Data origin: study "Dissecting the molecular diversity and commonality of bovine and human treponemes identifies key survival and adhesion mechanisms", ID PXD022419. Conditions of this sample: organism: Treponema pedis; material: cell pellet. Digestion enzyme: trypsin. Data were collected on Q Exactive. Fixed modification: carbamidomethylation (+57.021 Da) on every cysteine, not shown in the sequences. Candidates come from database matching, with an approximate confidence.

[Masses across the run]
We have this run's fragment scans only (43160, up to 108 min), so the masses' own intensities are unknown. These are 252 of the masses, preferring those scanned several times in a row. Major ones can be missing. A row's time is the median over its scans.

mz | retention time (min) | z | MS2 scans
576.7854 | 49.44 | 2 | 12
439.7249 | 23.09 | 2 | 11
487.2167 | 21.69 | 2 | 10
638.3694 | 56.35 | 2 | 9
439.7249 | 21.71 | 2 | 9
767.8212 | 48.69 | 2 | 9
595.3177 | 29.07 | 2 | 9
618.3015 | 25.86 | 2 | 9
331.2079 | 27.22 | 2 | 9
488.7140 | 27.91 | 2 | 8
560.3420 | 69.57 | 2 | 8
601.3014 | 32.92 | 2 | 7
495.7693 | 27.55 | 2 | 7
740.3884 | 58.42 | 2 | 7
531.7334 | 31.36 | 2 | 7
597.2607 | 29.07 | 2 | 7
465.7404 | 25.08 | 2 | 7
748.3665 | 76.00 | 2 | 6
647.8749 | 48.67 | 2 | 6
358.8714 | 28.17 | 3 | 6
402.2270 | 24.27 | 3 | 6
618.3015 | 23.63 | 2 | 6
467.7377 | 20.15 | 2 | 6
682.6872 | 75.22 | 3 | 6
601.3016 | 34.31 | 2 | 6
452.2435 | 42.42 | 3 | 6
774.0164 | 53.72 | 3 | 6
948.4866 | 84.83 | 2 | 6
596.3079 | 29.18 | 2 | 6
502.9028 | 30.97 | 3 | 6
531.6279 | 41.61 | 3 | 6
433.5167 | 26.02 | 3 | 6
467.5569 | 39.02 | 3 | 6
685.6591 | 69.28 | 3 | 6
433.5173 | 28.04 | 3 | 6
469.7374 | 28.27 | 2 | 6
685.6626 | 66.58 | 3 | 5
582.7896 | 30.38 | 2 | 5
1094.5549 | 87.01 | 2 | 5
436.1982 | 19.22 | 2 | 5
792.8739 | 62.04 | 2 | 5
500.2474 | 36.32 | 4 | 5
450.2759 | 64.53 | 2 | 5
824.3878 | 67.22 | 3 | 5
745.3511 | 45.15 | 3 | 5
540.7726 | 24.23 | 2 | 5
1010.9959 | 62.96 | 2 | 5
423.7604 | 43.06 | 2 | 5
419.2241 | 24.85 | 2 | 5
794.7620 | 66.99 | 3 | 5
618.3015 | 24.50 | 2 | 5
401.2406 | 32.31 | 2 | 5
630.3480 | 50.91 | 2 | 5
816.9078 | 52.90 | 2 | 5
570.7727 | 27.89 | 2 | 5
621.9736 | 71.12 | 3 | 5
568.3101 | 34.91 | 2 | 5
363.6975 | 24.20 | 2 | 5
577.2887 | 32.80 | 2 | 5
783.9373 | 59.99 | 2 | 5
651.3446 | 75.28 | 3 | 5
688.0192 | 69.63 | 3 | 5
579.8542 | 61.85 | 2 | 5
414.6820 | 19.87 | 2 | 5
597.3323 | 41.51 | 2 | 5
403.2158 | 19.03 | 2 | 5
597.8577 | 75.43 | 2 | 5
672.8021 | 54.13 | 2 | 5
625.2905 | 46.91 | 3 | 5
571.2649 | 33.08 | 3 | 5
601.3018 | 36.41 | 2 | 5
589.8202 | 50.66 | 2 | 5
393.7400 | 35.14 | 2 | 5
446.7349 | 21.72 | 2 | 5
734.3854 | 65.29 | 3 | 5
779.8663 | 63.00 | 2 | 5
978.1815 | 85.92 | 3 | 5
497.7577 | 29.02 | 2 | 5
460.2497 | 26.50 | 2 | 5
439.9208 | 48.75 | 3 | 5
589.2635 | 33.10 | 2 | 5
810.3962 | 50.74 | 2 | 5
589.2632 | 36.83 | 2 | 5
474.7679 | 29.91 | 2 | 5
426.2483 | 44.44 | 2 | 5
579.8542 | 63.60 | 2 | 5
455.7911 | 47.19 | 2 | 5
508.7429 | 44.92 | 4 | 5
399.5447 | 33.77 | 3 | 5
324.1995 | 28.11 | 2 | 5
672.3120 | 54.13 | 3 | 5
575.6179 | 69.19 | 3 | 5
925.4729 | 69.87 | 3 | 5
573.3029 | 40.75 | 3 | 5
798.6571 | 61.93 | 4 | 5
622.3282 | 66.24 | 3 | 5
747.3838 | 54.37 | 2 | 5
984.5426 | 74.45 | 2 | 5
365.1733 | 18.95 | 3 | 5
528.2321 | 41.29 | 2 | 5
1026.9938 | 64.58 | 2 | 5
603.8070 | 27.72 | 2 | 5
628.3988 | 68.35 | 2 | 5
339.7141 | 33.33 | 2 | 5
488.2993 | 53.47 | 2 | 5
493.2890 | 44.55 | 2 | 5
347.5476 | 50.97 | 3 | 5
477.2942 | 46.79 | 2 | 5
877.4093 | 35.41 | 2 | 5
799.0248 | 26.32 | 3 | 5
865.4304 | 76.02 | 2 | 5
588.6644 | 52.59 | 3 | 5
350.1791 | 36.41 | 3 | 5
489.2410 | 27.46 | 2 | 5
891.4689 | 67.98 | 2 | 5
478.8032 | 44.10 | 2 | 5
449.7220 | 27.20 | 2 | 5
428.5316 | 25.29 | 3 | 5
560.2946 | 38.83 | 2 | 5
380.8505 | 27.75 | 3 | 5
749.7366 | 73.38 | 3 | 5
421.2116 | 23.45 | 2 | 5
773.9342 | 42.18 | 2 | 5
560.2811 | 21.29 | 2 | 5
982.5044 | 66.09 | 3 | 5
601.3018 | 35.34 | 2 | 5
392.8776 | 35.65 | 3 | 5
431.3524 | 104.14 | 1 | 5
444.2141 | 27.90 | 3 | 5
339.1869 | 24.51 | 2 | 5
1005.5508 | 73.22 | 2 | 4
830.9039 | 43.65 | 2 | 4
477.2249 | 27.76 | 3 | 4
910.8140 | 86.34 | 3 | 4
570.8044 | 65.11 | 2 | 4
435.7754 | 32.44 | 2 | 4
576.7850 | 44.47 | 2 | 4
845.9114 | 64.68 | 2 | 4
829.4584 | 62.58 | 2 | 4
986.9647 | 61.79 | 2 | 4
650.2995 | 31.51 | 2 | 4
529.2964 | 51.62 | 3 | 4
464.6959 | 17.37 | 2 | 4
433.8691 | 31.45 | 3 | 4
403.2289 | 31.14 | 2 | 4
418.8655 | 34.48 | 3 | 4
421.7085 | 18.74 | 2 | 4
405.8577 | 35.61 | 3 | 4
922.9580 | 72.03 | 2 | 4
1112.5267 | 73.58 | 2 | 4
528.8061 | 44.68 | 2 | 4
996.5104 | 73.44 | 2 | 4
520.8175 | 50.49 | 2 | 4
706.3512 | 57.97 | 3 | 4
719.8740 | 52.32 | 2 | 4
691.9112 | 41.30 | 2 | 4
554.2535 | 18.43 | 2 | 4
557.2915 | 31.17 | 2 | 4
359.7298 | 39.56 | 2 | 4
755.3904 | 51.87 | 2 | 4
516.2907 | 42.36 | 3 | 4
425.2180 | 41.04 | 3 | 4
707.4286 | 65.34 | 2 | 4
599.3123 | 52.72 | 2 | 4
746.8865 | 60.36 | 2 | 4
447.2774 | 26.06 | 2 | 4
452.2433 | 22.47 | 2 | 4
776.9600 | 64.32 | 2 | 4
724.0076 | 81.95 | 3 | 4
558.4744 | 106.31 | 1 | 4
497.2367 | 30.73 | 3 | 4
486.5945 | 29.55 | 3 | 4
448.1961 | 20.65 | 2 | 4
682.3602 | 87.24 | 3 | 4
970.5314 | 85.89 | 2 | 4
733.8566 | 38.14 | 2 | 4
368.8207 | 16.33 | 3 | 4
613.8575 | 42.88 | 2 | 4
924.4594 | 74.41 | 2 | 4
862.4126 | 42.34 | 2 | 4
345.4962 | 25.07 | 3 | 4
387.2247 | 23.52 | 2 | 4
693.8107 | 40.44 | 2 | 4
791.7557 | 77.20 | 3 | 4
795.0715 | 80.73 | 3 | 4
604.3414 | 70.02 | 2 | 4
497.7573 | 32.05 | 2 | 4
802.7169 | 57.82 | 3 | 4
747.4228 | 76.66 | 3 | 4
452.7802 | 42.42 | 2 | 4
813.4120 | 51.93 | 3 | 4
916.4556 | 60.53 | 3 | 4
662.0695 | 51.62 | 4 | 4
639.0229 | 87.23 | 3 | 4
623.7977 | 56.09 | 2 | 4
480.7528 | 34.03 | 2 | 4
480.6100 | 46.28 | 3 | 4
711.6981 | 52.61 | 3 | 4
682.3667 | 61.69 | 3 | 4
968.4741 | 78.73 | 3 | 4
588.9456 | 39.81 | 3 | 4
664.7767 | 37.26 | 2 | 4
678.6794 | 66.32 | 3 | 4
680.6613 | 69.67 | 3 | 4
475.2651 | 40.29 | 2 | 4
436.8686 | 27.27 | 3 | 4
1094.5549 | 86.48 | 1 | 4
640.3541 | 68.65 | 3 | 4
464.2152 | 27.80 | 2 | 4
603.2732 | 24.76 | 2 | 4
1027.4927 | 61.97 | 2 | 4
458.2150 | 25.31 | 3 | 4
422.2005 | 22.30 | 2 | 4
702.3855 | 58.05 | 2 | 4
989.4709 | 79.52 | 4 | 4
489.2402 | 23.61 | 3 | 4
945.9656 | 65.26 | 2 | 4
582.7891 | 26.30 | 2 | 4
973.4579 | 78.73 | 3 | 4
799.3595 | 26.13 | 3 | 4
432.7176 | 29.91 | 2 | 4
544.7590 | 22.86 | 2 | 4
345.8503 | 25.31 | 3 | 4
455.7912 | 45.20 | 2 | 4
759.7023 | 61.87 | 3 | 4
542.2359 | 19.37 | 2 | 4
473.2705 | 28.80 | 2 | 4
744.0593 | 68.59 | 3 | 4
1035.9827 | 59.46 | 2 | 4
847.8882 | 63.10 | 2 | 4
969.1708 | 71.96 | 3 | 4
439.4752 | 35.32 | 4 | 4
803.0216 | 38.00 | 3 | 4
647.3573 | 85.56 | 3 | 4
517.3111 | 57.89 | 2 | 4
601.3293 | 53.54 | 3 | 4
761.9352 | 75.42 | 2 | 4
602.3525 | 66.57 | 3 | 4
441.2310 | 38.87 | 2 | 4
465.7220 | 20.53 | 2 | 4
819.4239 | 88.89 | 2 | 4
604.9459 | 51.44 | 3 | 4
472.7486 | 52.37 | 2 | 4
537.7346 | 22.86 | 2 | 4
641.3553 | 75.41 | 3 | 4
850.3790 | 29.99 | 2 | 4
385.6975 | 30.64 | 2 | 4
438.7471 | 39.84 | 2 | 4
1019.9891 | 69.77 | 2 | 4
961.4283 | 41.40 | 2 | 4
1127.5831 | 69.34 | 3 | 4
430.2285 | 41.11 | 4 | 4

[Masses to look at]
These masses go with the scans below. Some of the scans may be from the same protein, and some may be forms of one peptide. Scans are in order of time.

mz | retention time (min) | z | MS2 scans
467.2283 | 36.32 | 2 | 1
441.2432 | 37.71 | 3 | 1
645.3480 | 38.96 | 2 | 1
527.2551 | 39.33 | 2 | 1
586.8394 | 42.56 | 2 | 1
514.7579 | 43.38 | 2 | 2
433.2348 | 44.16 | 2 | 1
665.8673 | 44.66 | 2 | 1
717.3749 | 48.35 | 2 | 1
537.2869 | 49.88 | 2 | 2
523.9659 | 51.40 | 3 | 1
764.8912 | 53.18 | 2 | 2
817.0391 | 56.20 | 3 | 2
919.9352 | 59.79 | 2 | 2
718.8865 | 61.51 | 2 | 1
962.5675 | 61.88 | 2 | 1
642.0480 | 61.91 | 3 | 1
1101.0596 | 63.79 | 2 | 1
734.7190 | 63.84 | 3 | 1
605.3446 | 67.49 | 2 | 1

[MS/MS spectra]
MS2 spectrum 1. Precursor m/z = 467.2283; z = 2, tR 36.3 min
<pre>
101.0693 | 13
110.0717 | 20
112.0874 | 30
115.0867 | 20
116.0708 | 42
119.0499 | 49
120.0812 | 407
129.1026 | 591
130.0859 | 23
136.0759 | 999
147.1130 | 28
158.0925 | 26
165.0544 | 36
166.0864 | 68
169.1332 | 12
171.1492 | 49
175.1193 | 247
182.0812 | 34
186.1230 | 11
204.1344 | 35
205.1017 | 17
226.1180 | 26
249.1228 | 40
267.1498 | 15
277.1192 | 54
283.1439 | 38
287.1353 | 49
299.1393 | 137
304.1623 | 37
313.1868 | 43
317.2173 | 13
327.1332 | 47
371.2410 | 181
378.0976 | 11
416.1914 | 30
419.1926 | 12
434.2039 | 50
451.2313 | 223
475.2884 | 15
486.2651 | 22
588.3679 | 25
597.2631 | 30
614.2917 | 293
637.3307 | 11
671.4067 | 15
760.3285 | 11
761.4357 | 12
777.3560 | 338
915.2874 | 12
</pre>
What each peak is: y(1) at 175.1193, y(2) at 304.1623, y(3) at 451.2313, y(4) at 614.2917, y(5) at 777.3560, y(1)-17 at 158.0925, y(2)-17 at 287.1353, y(3)-17 at 434.2039, y(4)-17 at 597.2631, y(4)-17^2 at 299.1393, y(5)-17 at 760.3285, a(2) at 129.1026, FE-28 internal at 249.1228, FE internal at 277.1192, YY internal at 327.1332, imm(R-17) at 112.0874, imm(F) at 120.0812, imm(Y) at 136.0759
Candidate: GVYYFER
Reliability: 0.99
Lower-ranked matches: n/a
From: TPR protein (TPE_1900, S6A8T2, Treponema pedis)

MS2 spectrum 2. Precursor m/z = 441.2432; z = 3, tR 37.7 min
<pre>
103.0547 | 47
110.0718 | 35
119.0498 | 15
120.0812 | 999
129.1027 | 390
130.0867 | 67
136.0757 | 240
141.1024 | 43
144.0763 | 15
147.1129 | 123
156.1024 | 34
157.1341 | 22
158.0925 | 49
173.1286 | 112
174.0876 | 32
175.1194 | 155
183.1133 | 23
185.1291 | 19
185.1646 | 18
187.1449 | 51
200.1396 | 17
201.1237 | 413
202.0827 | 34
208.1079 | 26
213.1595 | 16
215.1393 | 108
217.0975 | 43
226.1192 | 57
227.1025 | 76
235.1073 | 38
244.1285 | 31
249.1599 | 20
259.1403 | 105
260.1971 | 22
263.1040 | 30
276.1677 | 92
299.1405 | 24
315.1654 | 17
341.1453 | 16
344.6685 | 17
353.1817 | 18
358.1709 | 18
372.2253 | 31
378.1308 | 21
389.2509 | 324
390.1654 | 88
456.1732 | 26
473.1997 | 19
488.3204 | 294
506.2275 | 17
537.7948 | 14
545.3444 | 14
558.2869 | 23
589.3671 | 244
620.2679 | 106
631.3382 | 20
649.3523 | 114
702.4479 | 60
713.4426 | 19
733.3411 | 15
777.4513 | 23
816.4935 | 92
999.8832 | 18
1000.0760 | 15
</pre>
What each peak is: y(1) at 175.1194, y(2) at 276.1677, y(3) at 389.2509, y(4) at 488.3204, y(5) at 589.3671, y(6) at 702.4479, y(7) at 816.4935, b(2) at 263.1040, b(3) at 378.1308, b(4) at 506.2275, b(5) at 620.2679, y(1)-17 at 158.0925, y(2)-17 at 259.1403, y(3)-17 at 372.2253, b(6)-18^2 at 358.1709, a(2) at 235.1073, TV-28 internal at 173.1286, TV-18 internal at 183.1133, VL-28 internal at 185.1646, IT-28 internal at 187.1449, TV internal at 201.1237, VL internal at 213.1595, IT internal at 215.1393, DK internal at 244.1285, DDKN internal at 473.1997, imm(F) at 120.0812
Candidate: FDDKNITVLTR
Reliability: 0.99
Lower-ranked matches: n/a
From: TPR protein (TPE_1900, S6A8T2, Treponema pedis)

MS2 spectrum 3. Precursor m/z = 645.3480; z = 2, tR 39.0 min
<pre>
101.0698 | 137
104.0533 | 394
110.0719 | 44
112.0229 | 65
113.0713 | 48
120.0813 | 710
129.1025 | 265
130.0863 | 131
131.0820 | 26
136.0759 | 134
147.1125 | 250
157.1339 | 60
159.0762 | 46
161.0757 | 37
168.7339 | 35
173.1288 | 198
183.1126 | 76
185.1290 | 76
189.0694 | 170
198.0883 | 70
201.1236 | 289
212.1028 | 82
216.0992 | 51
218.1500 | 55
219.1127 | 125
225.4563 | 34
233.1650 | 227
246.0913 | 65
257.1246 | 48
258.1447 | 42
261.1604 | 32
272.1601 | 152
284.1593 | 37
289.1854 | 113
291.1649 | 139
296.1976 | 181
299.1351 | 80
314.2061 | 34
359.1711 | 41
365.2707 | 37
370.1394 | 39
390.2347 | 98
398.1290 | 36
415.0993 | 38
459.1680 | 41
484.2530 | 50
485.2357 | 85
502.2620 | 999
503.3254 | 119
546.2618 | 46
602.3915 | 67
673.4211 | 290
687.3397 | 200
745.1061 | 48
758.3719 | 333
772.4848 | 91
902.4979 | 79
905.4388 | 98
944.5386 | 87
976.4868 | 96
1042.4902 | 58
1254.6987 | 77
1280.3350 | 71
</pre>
What each peak is: y(1) at 147.1125, y(3) at 291.1649, y(5) at 502.2620, y(7) at 687.3397, y(8) at 758.3719, y(9) at 905.4388, y(10) at 976.4868, b(2) at 201.1236, b(3) at 314.2061, y(1)-18 at 129.1025, y(1)-17 at 130.0863, y(5)-18 at 484.2530, y(5)-17 at 485.2357, b(2)-18 at 183.1126, b(3)-18 at 296.1976, a(2) at 173.1288, IA-28 internal at 157.1339, IA internal at 185.1290, PN internal at 212.1028, AF internal at 219.1127, AGQ internal at 257.1246, SIA internal at 272.1601, PNS internal at 299.1351, imm(Q) at 101.0698, imm(F) at 120.0813
Candidate: ISIAFAGQPNSGK
Reliability: 0.99
Lower-ranked matches: n/a
From: Ferrous iron transport protein B (feoB, S5ZS37, Treponema pedis)

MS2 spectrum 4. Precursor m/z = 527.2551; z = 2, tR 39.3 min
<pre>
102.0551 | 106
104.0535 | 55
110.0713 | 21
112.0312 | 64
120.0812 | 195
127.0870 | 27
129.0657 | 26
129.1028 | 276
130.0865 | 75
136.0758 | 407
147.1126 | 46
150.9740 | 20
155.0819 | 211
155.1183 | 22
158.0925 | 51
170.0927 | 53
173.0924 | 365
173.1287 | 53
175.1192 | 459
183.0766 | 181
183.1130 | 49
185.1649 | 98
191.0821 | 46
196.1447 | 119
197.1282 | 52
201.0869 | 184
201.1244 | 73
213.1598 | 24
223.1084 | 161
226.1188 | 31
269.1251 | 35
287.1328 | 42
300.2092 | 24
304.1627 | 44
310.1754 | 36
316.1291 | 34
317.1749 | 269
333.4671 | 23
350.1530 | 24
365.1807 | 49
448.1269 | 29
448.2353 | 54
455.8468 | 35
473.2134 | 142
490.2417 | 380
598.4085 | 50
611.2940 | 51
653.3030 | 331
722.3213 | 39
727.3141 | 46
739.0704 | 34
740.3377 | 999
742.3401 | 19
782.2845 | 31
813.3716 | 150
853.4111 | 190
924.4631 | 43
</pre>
What each peak is: y(1) at 175.1192, y(2) at 304.1627, y(3) at 490.2417, y(4) at 653.3030, y(5) at 740.3377, y(6) at 853.4111, y(7) at 924.4631, b(2) at 201.0869, y(1)-17 at 158.0925, y(2)-17 at 287.1328, y(3)-17 at 473.2134, y(5)-18 at 722.3213, b(2)-18 at 183.0766, a(1) at 102.0551, a(2) at 173.0924, LS-28 internal at 173.1287, LS-18 internal at 183.1130, LS internal at 201.1244, WE internal at 316.1291, YW internal at 350.1530, imm(Y) at 136.0758
Candidate: EALSYWER
Reliability: 0.99
Lower-ranked matches: n/a
From: TPR protein (TPE_1900, S6A8T2, Treponema pedis)

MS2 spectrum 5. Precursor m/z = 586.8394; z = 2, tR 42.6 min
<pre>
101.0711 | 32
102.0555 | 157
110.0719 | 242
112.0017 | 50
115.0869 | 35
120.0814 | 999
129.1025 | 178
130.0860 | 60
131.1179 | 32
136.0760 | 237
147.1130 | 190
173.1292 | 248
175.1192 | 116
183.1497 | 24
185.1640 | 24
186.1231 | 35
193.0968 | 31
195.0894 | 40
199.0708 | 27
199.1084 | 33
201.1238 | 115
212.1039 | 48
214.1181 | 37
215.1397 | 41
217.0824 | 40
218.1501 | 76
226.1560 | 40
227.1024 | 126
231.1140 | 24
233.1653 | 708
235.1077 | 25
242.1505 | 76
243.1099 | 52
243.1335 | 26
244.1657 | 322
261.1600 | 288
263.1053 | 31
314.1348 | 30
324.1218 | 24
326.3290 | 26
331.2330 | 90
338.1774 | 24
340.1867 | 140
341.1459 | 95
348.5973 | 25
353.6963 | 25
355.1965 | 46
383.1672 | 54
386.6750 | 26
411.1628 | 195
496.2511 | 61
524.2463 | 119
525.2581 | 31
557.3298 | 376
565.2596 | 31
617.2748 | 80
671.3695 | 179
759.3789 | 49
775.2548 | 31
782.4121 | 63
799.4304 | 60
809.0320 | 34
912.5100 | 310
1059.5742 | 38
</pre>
What each peak is: y(1) at 147.1130, y(2) at 218.1501, y(3) at 331.2330, y(5) at 557.3298, y(6) at 671.3695, y(7) at 799.4304, y(8) at 912.5100, y(9) at 1059.5742, b(2) at 261.1600, y(1)-18 at 129.1025, y(1)-17 at 130.0860, y(2)-17 at 201.1238, y(7)-17 at 782.4121, a(2) at 233.1653, PE-28 internal at 199.1084, NP internal at 212.1039, EI-28 internal at 215.1397, PE internal at 227.1024, LQ internal at 242.1505, QN internal at 243.1099, EI internal at 243.1335, PEI internal at 340.1867, NPE internal at 341.1459, imm(Q) at 101.0711, imm(E) at 102.0555, imm(F) at 120.0814
Candidate: IFLQNPEIAK
Reliability: 0.99
Lower-ranked matches: n/a
From: Ferrous iron transport protein B (feoB, S5ZS37, Treponema pedis)

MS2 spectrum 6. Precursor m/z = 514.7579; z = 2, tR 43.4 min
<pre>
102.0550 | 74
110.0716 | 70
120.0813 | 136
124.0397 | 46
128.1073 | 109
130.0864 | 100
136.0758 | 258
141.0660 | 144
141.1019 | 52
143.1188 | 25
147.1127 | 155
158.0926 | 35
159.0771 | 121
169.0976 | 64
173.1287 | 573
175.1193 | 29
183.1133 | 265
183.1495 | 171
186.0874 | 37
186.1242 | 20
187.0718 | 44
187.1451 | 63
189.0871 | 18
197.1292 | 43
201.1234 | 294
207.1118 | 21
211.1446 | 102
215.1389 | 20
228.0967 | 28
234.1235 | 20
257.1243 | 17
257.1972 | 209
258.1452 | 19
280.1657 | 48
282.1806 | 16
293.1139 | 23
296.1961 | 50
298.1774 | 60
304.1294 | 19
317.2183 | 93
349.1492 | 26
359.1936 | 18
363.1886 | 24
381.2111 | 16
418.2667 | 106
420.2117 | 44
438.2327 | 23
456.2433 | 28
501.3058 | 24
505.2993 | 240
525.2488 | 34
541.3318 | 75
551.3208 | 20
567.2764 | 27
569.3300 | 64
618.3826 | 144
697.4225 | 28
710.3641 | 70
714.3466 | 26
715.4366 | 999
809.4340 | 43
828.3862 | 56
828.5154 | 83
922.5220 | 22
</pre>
What each peak is: y(1) at 147.1127, y(3) at 363.1886, y(4) at 420.2117, y(5) at 567.2764, y(6) at 714.3466, y(7) at 828.3862, b(2) at 201.1234, y(1)-17 at 130.0864, y(2)-18 at 258.1452, b(2)-18 at 183.1133, a(2) at 173.1287, imm(E) at 102.0550, imm(F) at 120.0813
Candidate: SLNFFGSEK
Reliability: 0.99
Lower-ranked matches: n/a
From: Ferrous iron transport protein B (feoB, S5ZS37, Treponema pedis)
Likely also present: VTIPLSTGLK (2+, m/z 514.82): y(3) at 317.2183, y(4) at 418.2667, y(5) at 505.2993, y(6) at 618.3826, y(7) at 715.4366, y(8) at 828.5154

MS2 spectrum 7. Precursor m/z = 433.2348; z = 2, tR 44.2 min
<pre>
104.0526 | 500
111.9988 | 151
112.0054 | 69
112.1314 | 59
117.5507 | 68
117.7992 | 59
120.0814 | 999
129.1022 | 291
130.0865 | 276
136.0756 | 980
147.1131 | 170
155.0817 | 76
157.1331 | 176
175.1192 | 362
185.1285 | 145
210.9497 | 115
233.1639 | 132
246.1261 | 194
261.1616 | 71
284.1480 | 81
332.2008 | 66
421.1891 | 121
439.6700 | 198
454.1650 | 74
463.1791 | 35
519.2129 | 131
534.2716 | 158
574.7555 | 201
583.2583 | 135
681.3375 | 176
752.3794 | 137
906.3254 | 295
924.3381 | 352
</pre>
What each peak is: y(1) at 175.1192, y(3) at 421.1891, y(4) at 534.2716, y(5) at 681.3375, y(6) at 752.3794, b(2) at 185.1285, b(3) at 332.2008, a(2) at 157.1331, FI-28 internal at 233.1639, FI internal at 261.1616, imm(M) at 104.0526, imm(F) at 120.0814
Candidate: LAFIMDR
Reliability: 0.98
Lower-ranked matches: n/a
From: Ferrous iron transport protein B (feoB, S5ZS37, Treponema pedis)

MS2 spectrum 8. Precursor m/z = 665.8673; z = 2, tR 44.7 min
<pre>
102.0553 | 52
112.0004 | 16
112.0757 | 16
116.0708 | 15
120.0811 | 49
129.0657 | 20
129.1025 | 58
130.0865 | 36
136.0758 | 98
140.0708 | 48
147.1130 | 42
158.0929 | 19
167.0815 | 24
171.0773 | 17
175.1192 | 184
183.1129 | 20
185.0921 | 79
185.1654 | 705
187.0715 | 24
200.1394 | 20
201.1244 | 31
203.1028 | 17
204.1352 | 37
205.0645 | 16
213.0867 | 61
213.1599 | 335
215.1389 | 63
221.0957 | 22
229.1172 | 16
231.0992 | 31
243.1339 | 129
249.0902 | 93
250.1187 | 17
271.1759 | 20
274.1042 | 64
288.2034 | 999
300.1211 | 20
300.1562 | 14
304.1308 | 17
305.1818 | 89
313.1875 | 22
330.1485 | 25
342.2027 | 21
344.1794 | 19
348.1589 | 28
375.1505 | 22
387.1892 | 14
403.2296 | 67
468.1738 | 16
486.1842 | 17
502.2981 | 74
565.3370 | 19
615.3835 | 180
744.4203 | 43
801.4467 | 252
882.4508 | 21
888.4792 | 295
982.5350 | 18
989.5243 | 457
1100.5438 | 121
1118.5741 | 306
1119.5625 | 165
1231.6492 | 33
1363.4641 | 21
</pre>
What each peak is: y(1) at 175.1192, y(2) at 288.2034, y(3) at 403.2296, y(4) at 502.2981, y(5) at 615.3835, y(6) at 744.4203, y(7) at 801.4467, y(8) at 888.4792, y(9) at 989.5243, y(10) at 1118.5741, y(11) at 1231.6492, b(2) at 213.1599, b(3) at 342.2027, y(1)-17 at 158.0929, y(2)-17 at 271.1759, a(2) at 185.1654, GE internal at 187.0715, DI-28 internal at 201.1244, ET-28 internal at 203.1028, ET-18 internal at 213.0867, LE-28 internal at 215.1389, DI internal at 229.1172, ET internal at 231.0992, LE internal at 243.1339, SGE internal at 274.1042, GEL internal at 300.1562, LET internal at 344.1794, ETSG internal at 375.1505, SGEL internal at 387.1892, imm(E) at 102.0553
Candidate: VLETSGELVDIR
Reliability: 0.99
Lower-ranked matches: n/a
From: TPR protein (TPE_1900, S6A8T2, Treponema pedis)

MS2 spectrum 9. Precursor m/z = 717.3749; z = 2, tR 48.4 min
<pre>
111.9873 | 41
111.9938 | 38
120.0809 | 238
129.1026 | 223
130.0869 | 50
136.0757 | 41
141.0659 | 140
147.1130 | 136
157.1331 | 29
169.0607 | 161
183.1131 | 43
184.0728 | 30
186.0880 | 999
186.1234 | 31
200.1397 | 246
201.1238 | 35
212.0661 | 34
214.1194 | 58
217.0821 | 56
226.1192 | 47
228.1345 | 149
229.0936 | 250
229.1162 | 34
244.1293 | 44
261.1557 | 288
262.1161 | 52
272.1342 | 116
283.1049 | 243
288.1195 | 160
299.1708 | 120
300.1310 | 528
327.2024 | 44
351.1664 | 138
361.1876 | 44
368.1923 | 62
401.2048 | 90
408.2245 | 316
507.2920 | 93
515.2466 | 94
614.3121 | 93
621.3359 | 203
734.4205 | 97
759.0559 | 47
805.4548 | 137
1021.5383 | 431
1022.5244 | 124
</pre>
What each peak is: y(1) at 147.1130, y(2) at 261.1557, y(3) at 408.2245, y(4) at 507.2920, y(5) at 621.3359, y(6) at 734.4205, y(7) at 805.4548, y(9) at 1021.5383, b(2) at 186.0880, b(3) at 300.1310, y(1)-18 at 129.1026, y(1)-17 at 130.0869, y(2)-17 at 244.1293, b(2)-17 at 169.0607, b(3)-17 at 283.1049, a(3) at 272.1342, IS-18 internal at 183.1131, NV-28 internal at 186.1234, NI-28 internal at 200.1397, IS internal at 201.1238, NV internal at 214.1194, SE internal at 217.0821, NI internal at 228.1345, NN internal at 229.0936, SEA internal at 288.1195, AIN internal at 299.1708, INV internal at 327.2024, NVF internal at 361.1876, ISEA internal at 401.2048, imm(F) at 120.0809
Candidate: ANNISEAINVFNK
Reliability: 0.99
Lower-ranked matches: n/a
From: TPR protein (TPE_1900, S6A8T2, Treponema pedis)

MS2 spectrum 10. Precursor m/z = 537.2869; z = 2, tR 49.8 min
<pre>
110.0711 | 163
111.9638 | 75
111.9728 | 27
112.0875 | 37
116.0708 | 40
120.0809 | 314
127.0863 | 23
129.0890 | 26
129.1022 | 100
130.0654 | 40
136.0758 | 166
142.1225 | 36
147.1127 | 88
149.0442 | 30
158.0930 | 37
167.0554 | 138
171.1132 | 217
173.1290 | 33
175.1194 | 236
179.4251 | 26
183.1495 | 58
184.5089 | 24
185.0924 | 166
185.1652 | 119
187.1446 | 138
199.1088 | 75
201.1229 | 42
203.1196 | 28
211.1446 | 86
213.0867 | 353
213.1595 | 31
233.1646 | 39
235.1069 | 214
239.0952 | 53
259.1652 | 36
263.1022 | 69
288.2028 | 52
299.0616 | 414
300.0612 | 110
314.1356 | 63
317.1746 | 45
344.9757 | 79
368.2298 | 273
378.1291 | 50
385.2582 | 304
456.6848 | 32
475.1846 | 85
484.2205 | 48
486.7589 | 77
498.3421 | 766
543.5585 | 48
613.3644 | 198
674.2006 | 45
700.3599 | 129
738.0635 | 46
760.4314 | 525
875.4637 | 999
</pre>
What each peak is: y(1) at 175.1194, y(2) at 288.2028, y(3) at 385.2582, y(4) at 498.3421, y(5) at 613.3644, y(6) at 760.4314, y(7) at 875.4637, y(8)^2 at 486.7589, b(2) at 199.1088, b(3) at 314.1356, y(1)-17 at 158.0930, y(3)-17 at 368.2298, a(2) at 171.1132, IP-28 internal at 183.1495, PD-28 internal at 185.0924, IP internal at 211.1446, PD internal at 213.0867, DF-28 internal at 235.1069, DF internal at 263.1022, DFD internal at 378.1291, PDFD internal at 475.1846, imm(R-17) at 112.0875, imm(F) at 120.0809
Candidate: TPDFDIPLR
Reliability: 0.99
Lower-ranked matches: n/a
From: Ferrous iron transport protein B (feoB, S5ZS37, Treponema pedis)

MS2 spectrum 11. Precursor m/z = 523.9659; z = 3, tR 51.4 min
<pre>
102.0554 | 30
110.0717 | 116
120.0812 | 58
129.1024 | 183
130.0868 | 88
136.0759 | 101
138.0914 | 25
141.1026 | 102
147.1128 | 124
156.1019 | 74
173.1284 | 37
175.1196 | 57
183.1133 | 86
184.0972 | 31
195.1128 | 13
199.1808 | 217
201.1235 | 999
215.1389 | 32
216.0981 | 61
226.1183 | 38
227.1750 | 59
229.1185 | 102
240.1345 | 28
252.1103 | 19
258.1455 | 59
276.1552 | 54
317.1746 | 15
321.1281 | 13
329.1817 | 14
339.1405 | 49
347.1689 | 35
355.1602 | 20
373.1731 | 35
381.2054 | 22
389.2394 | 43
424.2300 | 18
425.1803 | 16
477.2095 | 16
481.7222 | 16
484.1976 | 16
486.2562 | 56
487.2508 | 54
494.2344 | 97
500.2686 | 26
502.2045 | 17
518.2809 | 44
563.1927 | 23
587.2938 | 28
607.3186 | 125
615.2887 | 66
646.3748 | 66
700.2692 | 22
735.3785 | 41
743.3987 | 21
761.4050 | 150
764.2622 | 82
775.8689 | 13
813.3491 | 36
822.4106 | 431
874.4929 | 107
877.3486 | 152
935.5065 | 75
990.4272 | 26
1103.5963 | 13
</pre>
What each peak is: nothing assigned
Candidate: not identified
Several fragments fit a peptide of similar m/z: LLSQLFGDR (2+, m/z 524.79): y(1) at 175.1196, b(2) at 227.1750, y(3) at 347.1689, y(4) at 494.2344, y(5) at 607.3186, y(6) at 735.3785, y(7) at 822.4106

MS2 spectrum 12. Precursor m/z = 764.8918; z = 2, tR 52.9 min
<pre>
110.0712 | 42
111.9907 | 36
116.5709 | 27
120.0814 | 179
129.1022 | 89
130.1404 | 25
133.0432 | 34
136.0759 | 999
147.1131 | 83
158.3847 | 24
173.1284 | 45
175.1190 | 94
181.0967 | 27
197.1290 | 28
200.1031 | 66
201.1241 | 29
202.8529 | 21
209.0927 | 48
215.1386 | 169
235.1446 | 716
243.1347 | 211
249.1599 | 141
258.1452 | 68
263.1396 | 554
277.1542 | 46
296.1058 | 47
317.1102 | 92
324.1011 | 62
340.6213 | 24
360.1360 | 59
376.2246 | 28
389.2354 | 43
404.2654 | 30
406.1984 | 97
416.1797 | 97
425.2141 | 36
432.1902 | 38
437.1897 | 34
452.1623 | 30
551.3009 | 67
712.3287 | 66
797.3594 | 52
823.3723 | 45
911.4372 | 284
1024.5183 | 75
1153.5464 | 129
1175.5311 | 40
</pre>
What each peak is: y(1) at 147.1131, y(3) at 389.2354, y(5) at 712.3287, y(7) at 911.4372, y(8) at 1024.5183, y(9) at 1153.5464, b(2) at 263.1396, b(3) at 376.2246, y(1)-18 at 129.1022, y(2)-18 at 258.1452, y(6)-17 at 823.3723, a(2) at 235.1446, AQ internal at 200.1031, LE-28 internal at 215.1386, LE internal at 243.1347, YL-28 internal at 249.1599, YL internal at 277.1542, CY-28 internal at 296.1058, CY internal at 324.1011, AQC internal at 360.1360, YLE internal at 406.1984, CYI internal at 437.1897, QCY internal at 452.1623, imm(C(cam)) at 133.0432, imm(Y) at 136.0759
Candidate: VYLEIAQCYIEK
Reliability: 0.99
Lower-ranked matches: n/a
From: TPR protein (TPE_1900, S6A8T2, Treponema pedis)

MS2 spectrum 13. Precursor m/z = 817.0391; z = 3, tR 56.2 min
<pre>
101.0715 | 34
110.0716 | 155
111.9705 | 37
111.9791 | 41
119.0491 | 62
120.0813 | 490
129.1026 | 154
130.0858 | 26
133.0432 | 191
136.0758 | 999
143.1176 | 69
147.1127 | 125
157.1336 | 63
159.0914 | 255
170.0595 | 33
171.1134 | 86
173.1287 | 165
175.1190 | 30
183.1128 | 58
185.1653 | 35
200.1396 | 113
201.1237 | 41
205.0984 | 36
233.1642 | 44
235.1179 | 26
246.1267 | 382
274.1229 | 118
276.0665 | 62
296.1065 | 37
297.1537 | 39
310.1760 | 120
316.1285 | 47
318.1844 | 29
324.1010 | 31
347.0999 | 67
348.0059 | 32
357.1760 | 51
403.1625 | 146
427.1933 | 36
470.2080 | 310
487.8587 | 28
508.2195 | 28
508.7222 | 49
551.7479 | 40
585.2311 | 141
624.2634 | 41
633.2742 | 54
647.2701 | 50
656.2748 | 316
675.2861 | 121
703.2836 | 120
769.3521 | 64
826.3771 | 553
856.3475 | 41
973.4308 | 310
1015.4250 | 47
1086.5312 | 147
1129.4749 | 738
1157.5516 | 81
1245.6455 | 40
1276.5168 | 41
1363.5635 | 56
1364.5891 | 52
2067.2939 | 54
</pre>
What each peak is: y(1) at 147.1127, y(2) at 310.1760, y(3) at 470.2080, y(4) at 585.2311, y(5) at 656.2748, y(6) at 769.3521, y(7) at 826.3771, y(8) at 973.4308, y(9) at 1086.5312, y(10) at 1157.5516, b(2) at 274.1229, b(3) at 403.1625, b(5) at 703.2836, b(8) at 1015.4250, b(8)^2 at 508.2195, b(9) at 1129.4749, b(11) at 1363.5635, y(1)-18 at 129.1026, y(1)-17 at 130.0858, a(1) at 133.0432, a(2) at 246.1267, GL-28 internal at 143.1176, GL internal at 171.1134, FG internal at 205.0984, HP internal at 235.1179, DC internal at 276.0665, CY-28 internal at 296.1065, CY internal at 324.1010, ADC internal at 347.0999, GLAD internal at 357.1760, PTNN internal at 427.1933, imm(H) at 110.0716, imm(F) at 120.0813, imm(Y) at 136.0758
Candidate: CLEYHPTNNYALFGLADCYK
Reliability: 0.99
Lower-ranked matches: n/a
From: TPR protein (TPE_1900, S6A8T2, Treponema pedis)

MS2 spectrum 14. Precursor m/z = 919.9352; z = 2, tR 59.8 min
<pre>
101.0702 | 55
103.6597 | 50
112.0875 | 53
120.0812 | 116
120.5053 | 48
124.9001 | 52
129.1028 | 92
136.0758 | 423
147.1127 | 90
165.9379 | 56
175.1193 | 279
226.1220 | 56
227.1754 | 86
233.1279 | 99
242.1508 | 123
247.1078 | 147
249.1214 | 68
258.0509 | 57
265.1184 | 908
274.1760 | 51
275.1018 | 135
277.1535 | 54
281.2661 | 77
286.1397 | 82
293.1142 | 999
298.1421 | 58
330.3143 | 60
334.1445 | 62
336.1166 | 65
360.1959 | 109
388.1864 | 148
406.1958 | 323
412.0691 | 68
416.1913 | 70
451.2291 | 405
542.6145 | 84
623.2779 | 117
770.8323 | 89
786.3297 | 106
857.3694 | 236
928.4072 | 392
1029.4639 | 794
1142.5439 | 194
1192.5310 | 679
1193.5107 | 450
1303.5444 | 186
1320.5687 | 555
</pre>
What each peak is: y(1) at 175.1193, y(3) at 451.2291, y(5) at 623.2779, y(6) at 786.3297, y(7) at 857.3694, y(8) at 928.4072, y(9) at 1029.4639, y(10) at 1192.5310, y(11) at 1320.5687, b(2) at 293.1142, b(3) at 406.1958, y(11)-17 at 1303.5444, b(2)-18 at 275.1018, b(3)-18 at 388.1864, a(2) at 265.1184, LL internal at 227.1754, LQ internal at 242.1508, YL internal at 277.1535, YGD internal at 336.1166, imm(Q) at 101.0702, imm(R-17) at 112.0875, imm(F) at 120.0812, imm(Y) at 136.0758
Candidate: EYLLQYTAAYGDFER
Reliability: 0.99
Lower-ranked matches: n/a
From: Ferrous iron transport protein B (feoB, S5ZS37, Treponema pedis)

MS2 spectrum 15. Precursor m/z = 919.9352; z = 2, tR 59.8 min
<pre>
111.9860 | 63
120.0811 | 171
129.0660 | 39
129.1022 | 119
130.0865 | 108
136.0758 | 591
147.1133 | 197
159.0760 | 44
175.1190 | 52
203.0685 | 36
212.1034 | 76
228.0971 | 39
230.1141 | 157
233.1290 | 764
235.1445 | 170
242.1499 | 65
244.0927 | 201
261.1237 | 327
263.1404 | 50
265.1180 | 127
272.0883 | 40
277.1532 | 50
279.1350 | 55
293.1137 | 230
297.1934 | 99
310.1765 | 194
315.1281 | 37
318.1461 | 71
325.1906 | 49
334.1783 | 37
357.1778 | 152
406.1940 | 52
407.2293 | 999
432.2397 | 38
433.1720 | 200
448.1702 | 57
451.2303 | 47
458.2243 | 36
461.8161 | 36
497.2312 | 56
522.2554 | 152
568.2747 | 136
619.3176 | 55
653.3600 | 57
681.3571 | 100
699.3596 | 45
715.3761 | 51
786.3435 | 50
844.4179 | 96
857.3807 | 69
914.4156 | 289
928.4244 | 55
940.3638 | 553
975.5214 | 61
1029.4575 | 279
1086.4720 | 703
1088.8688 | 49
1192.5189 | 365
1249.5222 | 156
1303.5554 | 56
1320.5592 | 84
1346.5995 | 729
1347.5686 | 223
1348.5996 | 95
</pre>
Same precursor as scan 14 and at about the same time. The peaks in common include scan 14's y(1), y(3), y(6), y(7), y(8), y(9), y(10) and y(11).
What each peak is: y(1) at 175.1190, y(3) at 451.2303, y(6) at 786.3435, y(7) at 857.3807, y(8) at 928.4244, y(9) at 1029.4575, y(10) at 1192.5189, y(11) at 1320.5592, b(2) at 293.1137, b(3) at 406.1940, y(11)-17 at 1303.5554, a(2) at 265.1180, imm(F) at 120.0811, imm(Y) at 136.0758
Candidate: EYLLQYTAAYGDFER
Reliability: 0.98
Lower-ranked matches: n/a
From: Ferrous iron transport protein B (feoB, S5ZS37, Treponema pedis)

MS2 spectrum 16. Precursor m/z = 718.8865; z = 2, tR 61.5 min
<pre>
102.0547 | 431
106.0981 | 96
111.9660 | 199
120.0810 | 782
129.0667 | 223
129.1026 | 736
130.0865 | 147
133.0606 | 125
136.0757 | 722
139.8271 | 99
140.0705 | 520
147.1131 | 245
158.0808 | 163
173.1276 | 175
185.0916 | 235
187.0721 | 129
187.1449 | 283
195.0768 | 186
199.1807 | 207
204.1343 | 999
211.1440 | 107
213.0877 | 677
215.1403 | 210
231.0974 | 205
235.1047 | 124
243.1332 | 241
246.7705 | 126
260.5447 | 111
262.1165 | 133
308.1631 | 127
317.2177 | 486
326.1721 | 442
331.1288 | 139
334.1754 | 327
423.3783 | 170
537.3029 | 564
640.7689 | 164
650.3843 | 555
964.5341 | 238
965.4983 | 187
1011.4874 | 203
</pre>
What each peak is: y(1) at 147.1131, y(2) at 204.1343, y(3) at 317.2177, y(5) at 537.3029, y(6) at 650.3843, b(2) at 231.0974, y(1)-18 at 129.1026, y(1)-17 at 130.0865, b(2)-18 at 213.0877, b(3)-18 at 326.1721, a(1) at 102.0547, TL-28 internal at 187.1449, TL internal at 215.1403, LE internal at 243.1332, LGY internal at 334.1754, imm(Y) at 136.0757
Candidate: ETLENSILGYIGK
Reliability: 0.99
Lower-ranked matches: n/a
From: Ferrous iron transport protein B (feoB, S5ZS37, Treponema pedis)

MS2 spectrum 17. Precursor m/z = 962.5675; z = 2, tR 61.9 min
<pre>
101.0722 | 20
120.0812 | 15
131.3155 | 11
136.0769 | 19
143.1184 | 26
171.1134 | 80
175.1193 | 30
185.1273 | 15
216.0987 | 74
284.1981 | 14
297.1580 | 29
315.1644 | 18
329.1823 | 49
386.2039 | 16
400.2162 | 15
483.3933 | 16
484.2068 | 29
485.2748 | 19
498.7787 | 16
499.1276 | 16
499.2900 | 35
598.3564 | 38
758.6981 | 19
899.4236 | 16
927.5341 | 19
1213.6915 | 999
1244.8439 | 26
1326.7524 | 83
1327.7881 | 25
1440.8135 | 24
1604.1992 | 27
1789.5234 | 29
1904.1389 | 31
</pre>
What each peak is: y(1) at 175.1193, y(12) at 1213.6915, b(2) at 171.1134, b(5) at 485.2748, b(6) at 598.3564, a(2) at 143.1184, SQ internal at 216.0987, GLL internal at 284.1981, VSQ-18 internal at 297.1580, VSQ internal at 315.1644, SQL internal at 329.1823, IQSG internal at 386.2039, imm(Q) at 101.0722
Candidate: AVVSQLIPSSGVIQSGLLR
Reliability: 0.90
Lower-ranked matches: n/a
From: Ferrous iron transport protein B (feoB, S5ZS37, Treponema pedis)

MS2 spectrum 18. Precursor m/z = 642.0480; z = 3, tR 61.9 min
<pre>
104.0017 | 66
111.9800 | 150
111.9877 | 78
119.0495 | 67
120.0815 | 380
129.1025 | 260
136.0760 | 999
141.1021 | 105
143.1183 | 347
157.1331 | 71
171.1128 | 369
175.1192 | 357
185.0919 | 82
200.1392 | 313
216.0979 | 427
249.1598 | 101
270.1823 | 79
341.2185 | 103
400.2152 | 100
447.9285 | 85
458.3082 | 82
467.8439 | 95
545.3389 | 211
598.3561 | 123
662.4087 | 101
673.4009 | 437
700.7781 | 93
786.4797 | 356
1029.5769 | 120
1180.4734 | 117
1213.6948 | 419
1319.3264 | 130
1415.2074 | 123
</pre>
The same neutral mass as scan 17, in a different charge state and at about the same time. Recurring here: that scan's b(2), b(6), y(1) and y(12).
What each peak is: y(1) at 175.1192, y(4) at 458.3082, y(5) at 545.3389, y(6) at 673.4009, y(7) at 786.4797, y(12) at 1213.6948, b(2) at 171.1128, b(3) at 270.1823, b(6) at 598.3561, a(2) at 143.1183, PS internal at 185.0919, SQ internal at 216.0979, VIQ internal at 341.2185
Candidate: AVVSQLIPSSGVIQSGLLR
Reliability: 0.99
Lower-ranked matches: n/a
From: Ferrous iron transport protein B (feoB, S5ZS37, Treponema pedis)

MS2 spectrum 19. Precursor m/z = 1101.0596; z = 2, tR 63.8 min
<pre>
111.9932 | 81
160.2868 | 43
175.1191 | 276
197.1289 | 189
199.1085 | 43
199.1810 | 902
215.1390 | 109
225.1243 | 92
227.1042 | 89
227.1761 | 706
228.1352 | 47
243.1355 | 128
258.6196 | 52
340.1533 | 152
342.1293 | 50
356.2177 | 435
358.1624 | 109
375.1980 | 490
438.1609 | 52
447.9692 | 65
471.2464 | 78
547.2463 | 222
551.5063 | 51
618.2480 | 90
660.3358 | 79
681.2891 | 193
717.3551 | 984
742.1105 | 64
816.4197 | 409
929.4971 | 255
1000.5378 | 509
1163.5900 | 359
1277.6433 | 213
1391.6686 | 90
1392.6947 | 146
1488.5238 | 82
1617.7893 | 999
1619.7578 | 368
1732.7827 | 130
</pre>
What each peak is: y(1) at 175.1191, y(3) at 375.1980, y(5) at 547.2463, y(6) at 660.3358, y(7) at 717.3551, y(8) at 816.4197, y(9) at 929.4971, y(10) at 1000.5378, y(11) at 1163.5900, y(12) at 1277.6433, y(13) at 1391.6686, y(15) at 1617.7893, y(16) at 1732.7827, b(2) at 227.1761, b(3) at 356.2177, a(2) at 199.1810, PE-28 internal at 199.1085, IE-28 internal at 215.1390, IE-18 internal at 225.1243, PE internal at 227.1042, GLG internal at 228.1352, IE internal at 243.1355, DPE internal at 342.1293, ELD internal at 358.1624, IELD internal at 471.2464, PENNY internal at 618.2480
Candidate: IIELDPENNYALVGLGDAER
Reliability: 0.99
Lower-ranked matches: n/a
From: TPR protein (TPE_1900, S6A8T2, Treponema pedis)

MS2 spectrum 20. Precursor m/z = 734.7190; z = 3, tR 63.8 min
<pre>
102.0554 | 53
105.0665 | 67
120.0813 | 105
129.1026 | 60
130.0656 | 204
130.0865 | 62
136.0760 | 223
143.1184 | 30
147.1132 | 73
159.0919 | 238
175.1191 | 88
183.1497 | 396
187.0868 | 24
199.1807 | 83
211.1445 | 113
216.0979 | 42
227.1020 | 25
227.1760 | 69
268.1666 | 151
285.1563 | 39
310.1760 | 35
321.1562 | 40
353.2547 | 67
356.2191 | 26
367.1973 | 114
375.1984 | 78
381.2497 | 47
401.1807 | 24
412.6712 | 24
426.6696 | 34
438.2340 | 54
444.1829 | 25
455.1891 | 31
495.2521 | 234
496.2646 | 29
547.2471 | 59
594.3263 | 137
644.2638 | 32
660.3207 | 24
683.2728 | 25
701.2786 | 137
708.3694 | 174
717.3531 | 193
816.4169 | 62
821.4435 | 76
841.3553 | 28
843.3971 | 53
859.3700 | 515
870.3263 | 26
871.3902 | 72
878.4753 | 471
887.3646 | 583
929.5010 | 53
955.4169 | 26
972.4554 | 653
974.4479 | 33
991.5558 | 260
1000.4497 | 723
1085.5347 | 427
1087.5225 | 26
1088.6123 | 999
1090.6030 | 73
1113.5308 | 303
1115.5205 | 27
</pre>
What each peak is: y(1) at 175.1191, y(3) at 375.1984, y(5) at 547.2471, y(6) at 660.3207, y(7) at 717.3531, y(8) at 816.4169, y(9) at 929.5010, b(2) at 227.1760, b(3) at 356.2191, a(2) at 199.1807, imm(E) at 102.0554, imm(Y) at 136.0760
Candidate: IIELDPENNYALVGLGDAER via the M+1 peak
Reliability: 0.65
Lower-ranked matches: n/a
From: TPR protein (TPE_1900, S6A8T2, Treponema pedis), if the peptide is right

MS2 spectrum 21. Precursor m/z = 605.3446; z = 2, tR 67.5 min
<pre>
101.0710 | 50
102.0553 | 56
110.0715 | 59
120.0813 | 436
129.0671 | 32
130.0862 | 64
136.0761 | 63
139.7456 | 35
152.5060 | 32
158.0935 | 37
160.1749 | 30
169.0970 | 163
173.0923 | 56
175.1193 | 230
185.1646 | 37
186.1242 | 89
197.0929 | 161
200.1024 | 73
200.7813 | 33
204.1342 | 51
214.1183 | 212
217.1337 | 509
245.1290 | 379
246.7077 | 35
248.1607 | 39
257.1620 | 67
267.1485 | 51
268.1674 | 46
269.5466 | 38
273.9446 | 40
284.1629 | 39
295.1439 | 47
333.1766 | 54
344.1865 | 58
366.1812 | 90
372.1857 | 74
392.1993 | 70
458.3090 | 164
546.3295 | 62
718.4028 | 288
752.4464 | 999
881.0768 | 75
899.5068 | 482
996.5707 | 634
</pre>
What each peak is: y(1) at 175.1193, y(4) at 458.3090, y(6) at 752.4464, y(7) at 899.5068, y(8) at 996.5707, b(2) at 214.1183, y(1)-17 at 158.0935, y(2)-17 at 257.1620, b(2)-17 at 197.0929, a(2) at 186.1242, PF-28 internal at 217.1337, PF internal at 245.1290, FF-28 internal at 267.1485, FF internal at 295.1439, FFA internal at 366.1812, PFF internal at 392.1993, imm(F) at 120.0813
Candidate: VNPFFFAIVR
Reliability: 0.99
Lower-ranked matches: n/a
From: Ferrous iron transport protein B (feoB, S5ZS37, Treponema pedis)

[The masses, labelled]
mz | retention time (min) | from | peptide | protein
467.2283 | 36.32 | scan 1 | GVYYFER | TPR protein (S6A8T2)
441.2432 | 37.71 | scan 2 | FDDKNITVLTR | TPR protein (S6A8T2)
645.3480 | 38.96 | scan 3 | ISIAFAGQPNSGK | feoB
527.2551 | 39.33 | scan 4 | EALSYWER | TPR protein (S6A8T2)
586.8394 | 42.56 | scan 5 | IFLQNPEIAK | feoB
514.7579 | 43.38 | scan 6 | SLNFFGSEK | feoB
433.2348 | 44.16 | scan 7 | LAFIMDR | feoB
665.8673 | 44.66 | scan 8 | VLETSGELVDIR | TPR protein (S6A8T2)
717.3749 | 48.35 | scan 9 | ANNISEAINVFNK | TPR protein (S6A8T2)
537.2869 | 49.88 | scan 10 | TPDFDIPLR | feoB
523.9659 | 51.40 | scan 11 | unassigned | -
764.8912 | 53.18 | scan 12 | VYLEIAQCYIEK | TPR protein (S6A8T2)
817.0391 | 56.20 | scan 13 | CLEYHPTNNYALFGLADCYK | TPR protein (S6A8T2)
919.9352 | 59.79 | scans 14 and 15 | EYLLQYTAAYGDFER | feoB
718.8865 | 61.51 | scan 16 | ETLENSILGYIGK | feoB
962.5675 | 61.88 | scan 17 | AVVSQLIPSSGVIQSGLLR | feoB
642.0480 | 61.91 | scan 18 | AVVSQLIPSSGVIQSGLLR | feoB
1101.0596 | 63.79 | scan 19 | IIELDPENNYALVGLGDAER | TPR protein (S6A8T2)
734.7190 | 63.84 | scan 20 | IIELDPENNYALVGLGDAER via the M+1 peak (uncertain) | TPR protein (S6A8T2), if the peptide is right
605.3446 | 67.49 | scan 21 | VNPFFFAIVR | feoB

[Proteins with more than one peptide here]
- Scans 1, 2, 4, 8, 9, 12, 13 and 19: 8 peptides of TPR protein (TPE_1900, S6A8T2, Treponema pedis). These scans cover residues 58-90, 105-124, 142-152, 199-218, 236-242 and 354-365 of its 398 residues. Scan 20 may belong here too.
- Scans 3, 5, 6, 7, 10, 14, 15, 16, 17, 18 and 21: 9 peptides of Ferrous iron transport protein B (feoB, S5ZS37, Treponema pedis). These scans cover residues 5-17, 198-206, 408-426, 466-472, 681-689, 698-707, 725-739, 763-772 and 812-824 of its 947 residues.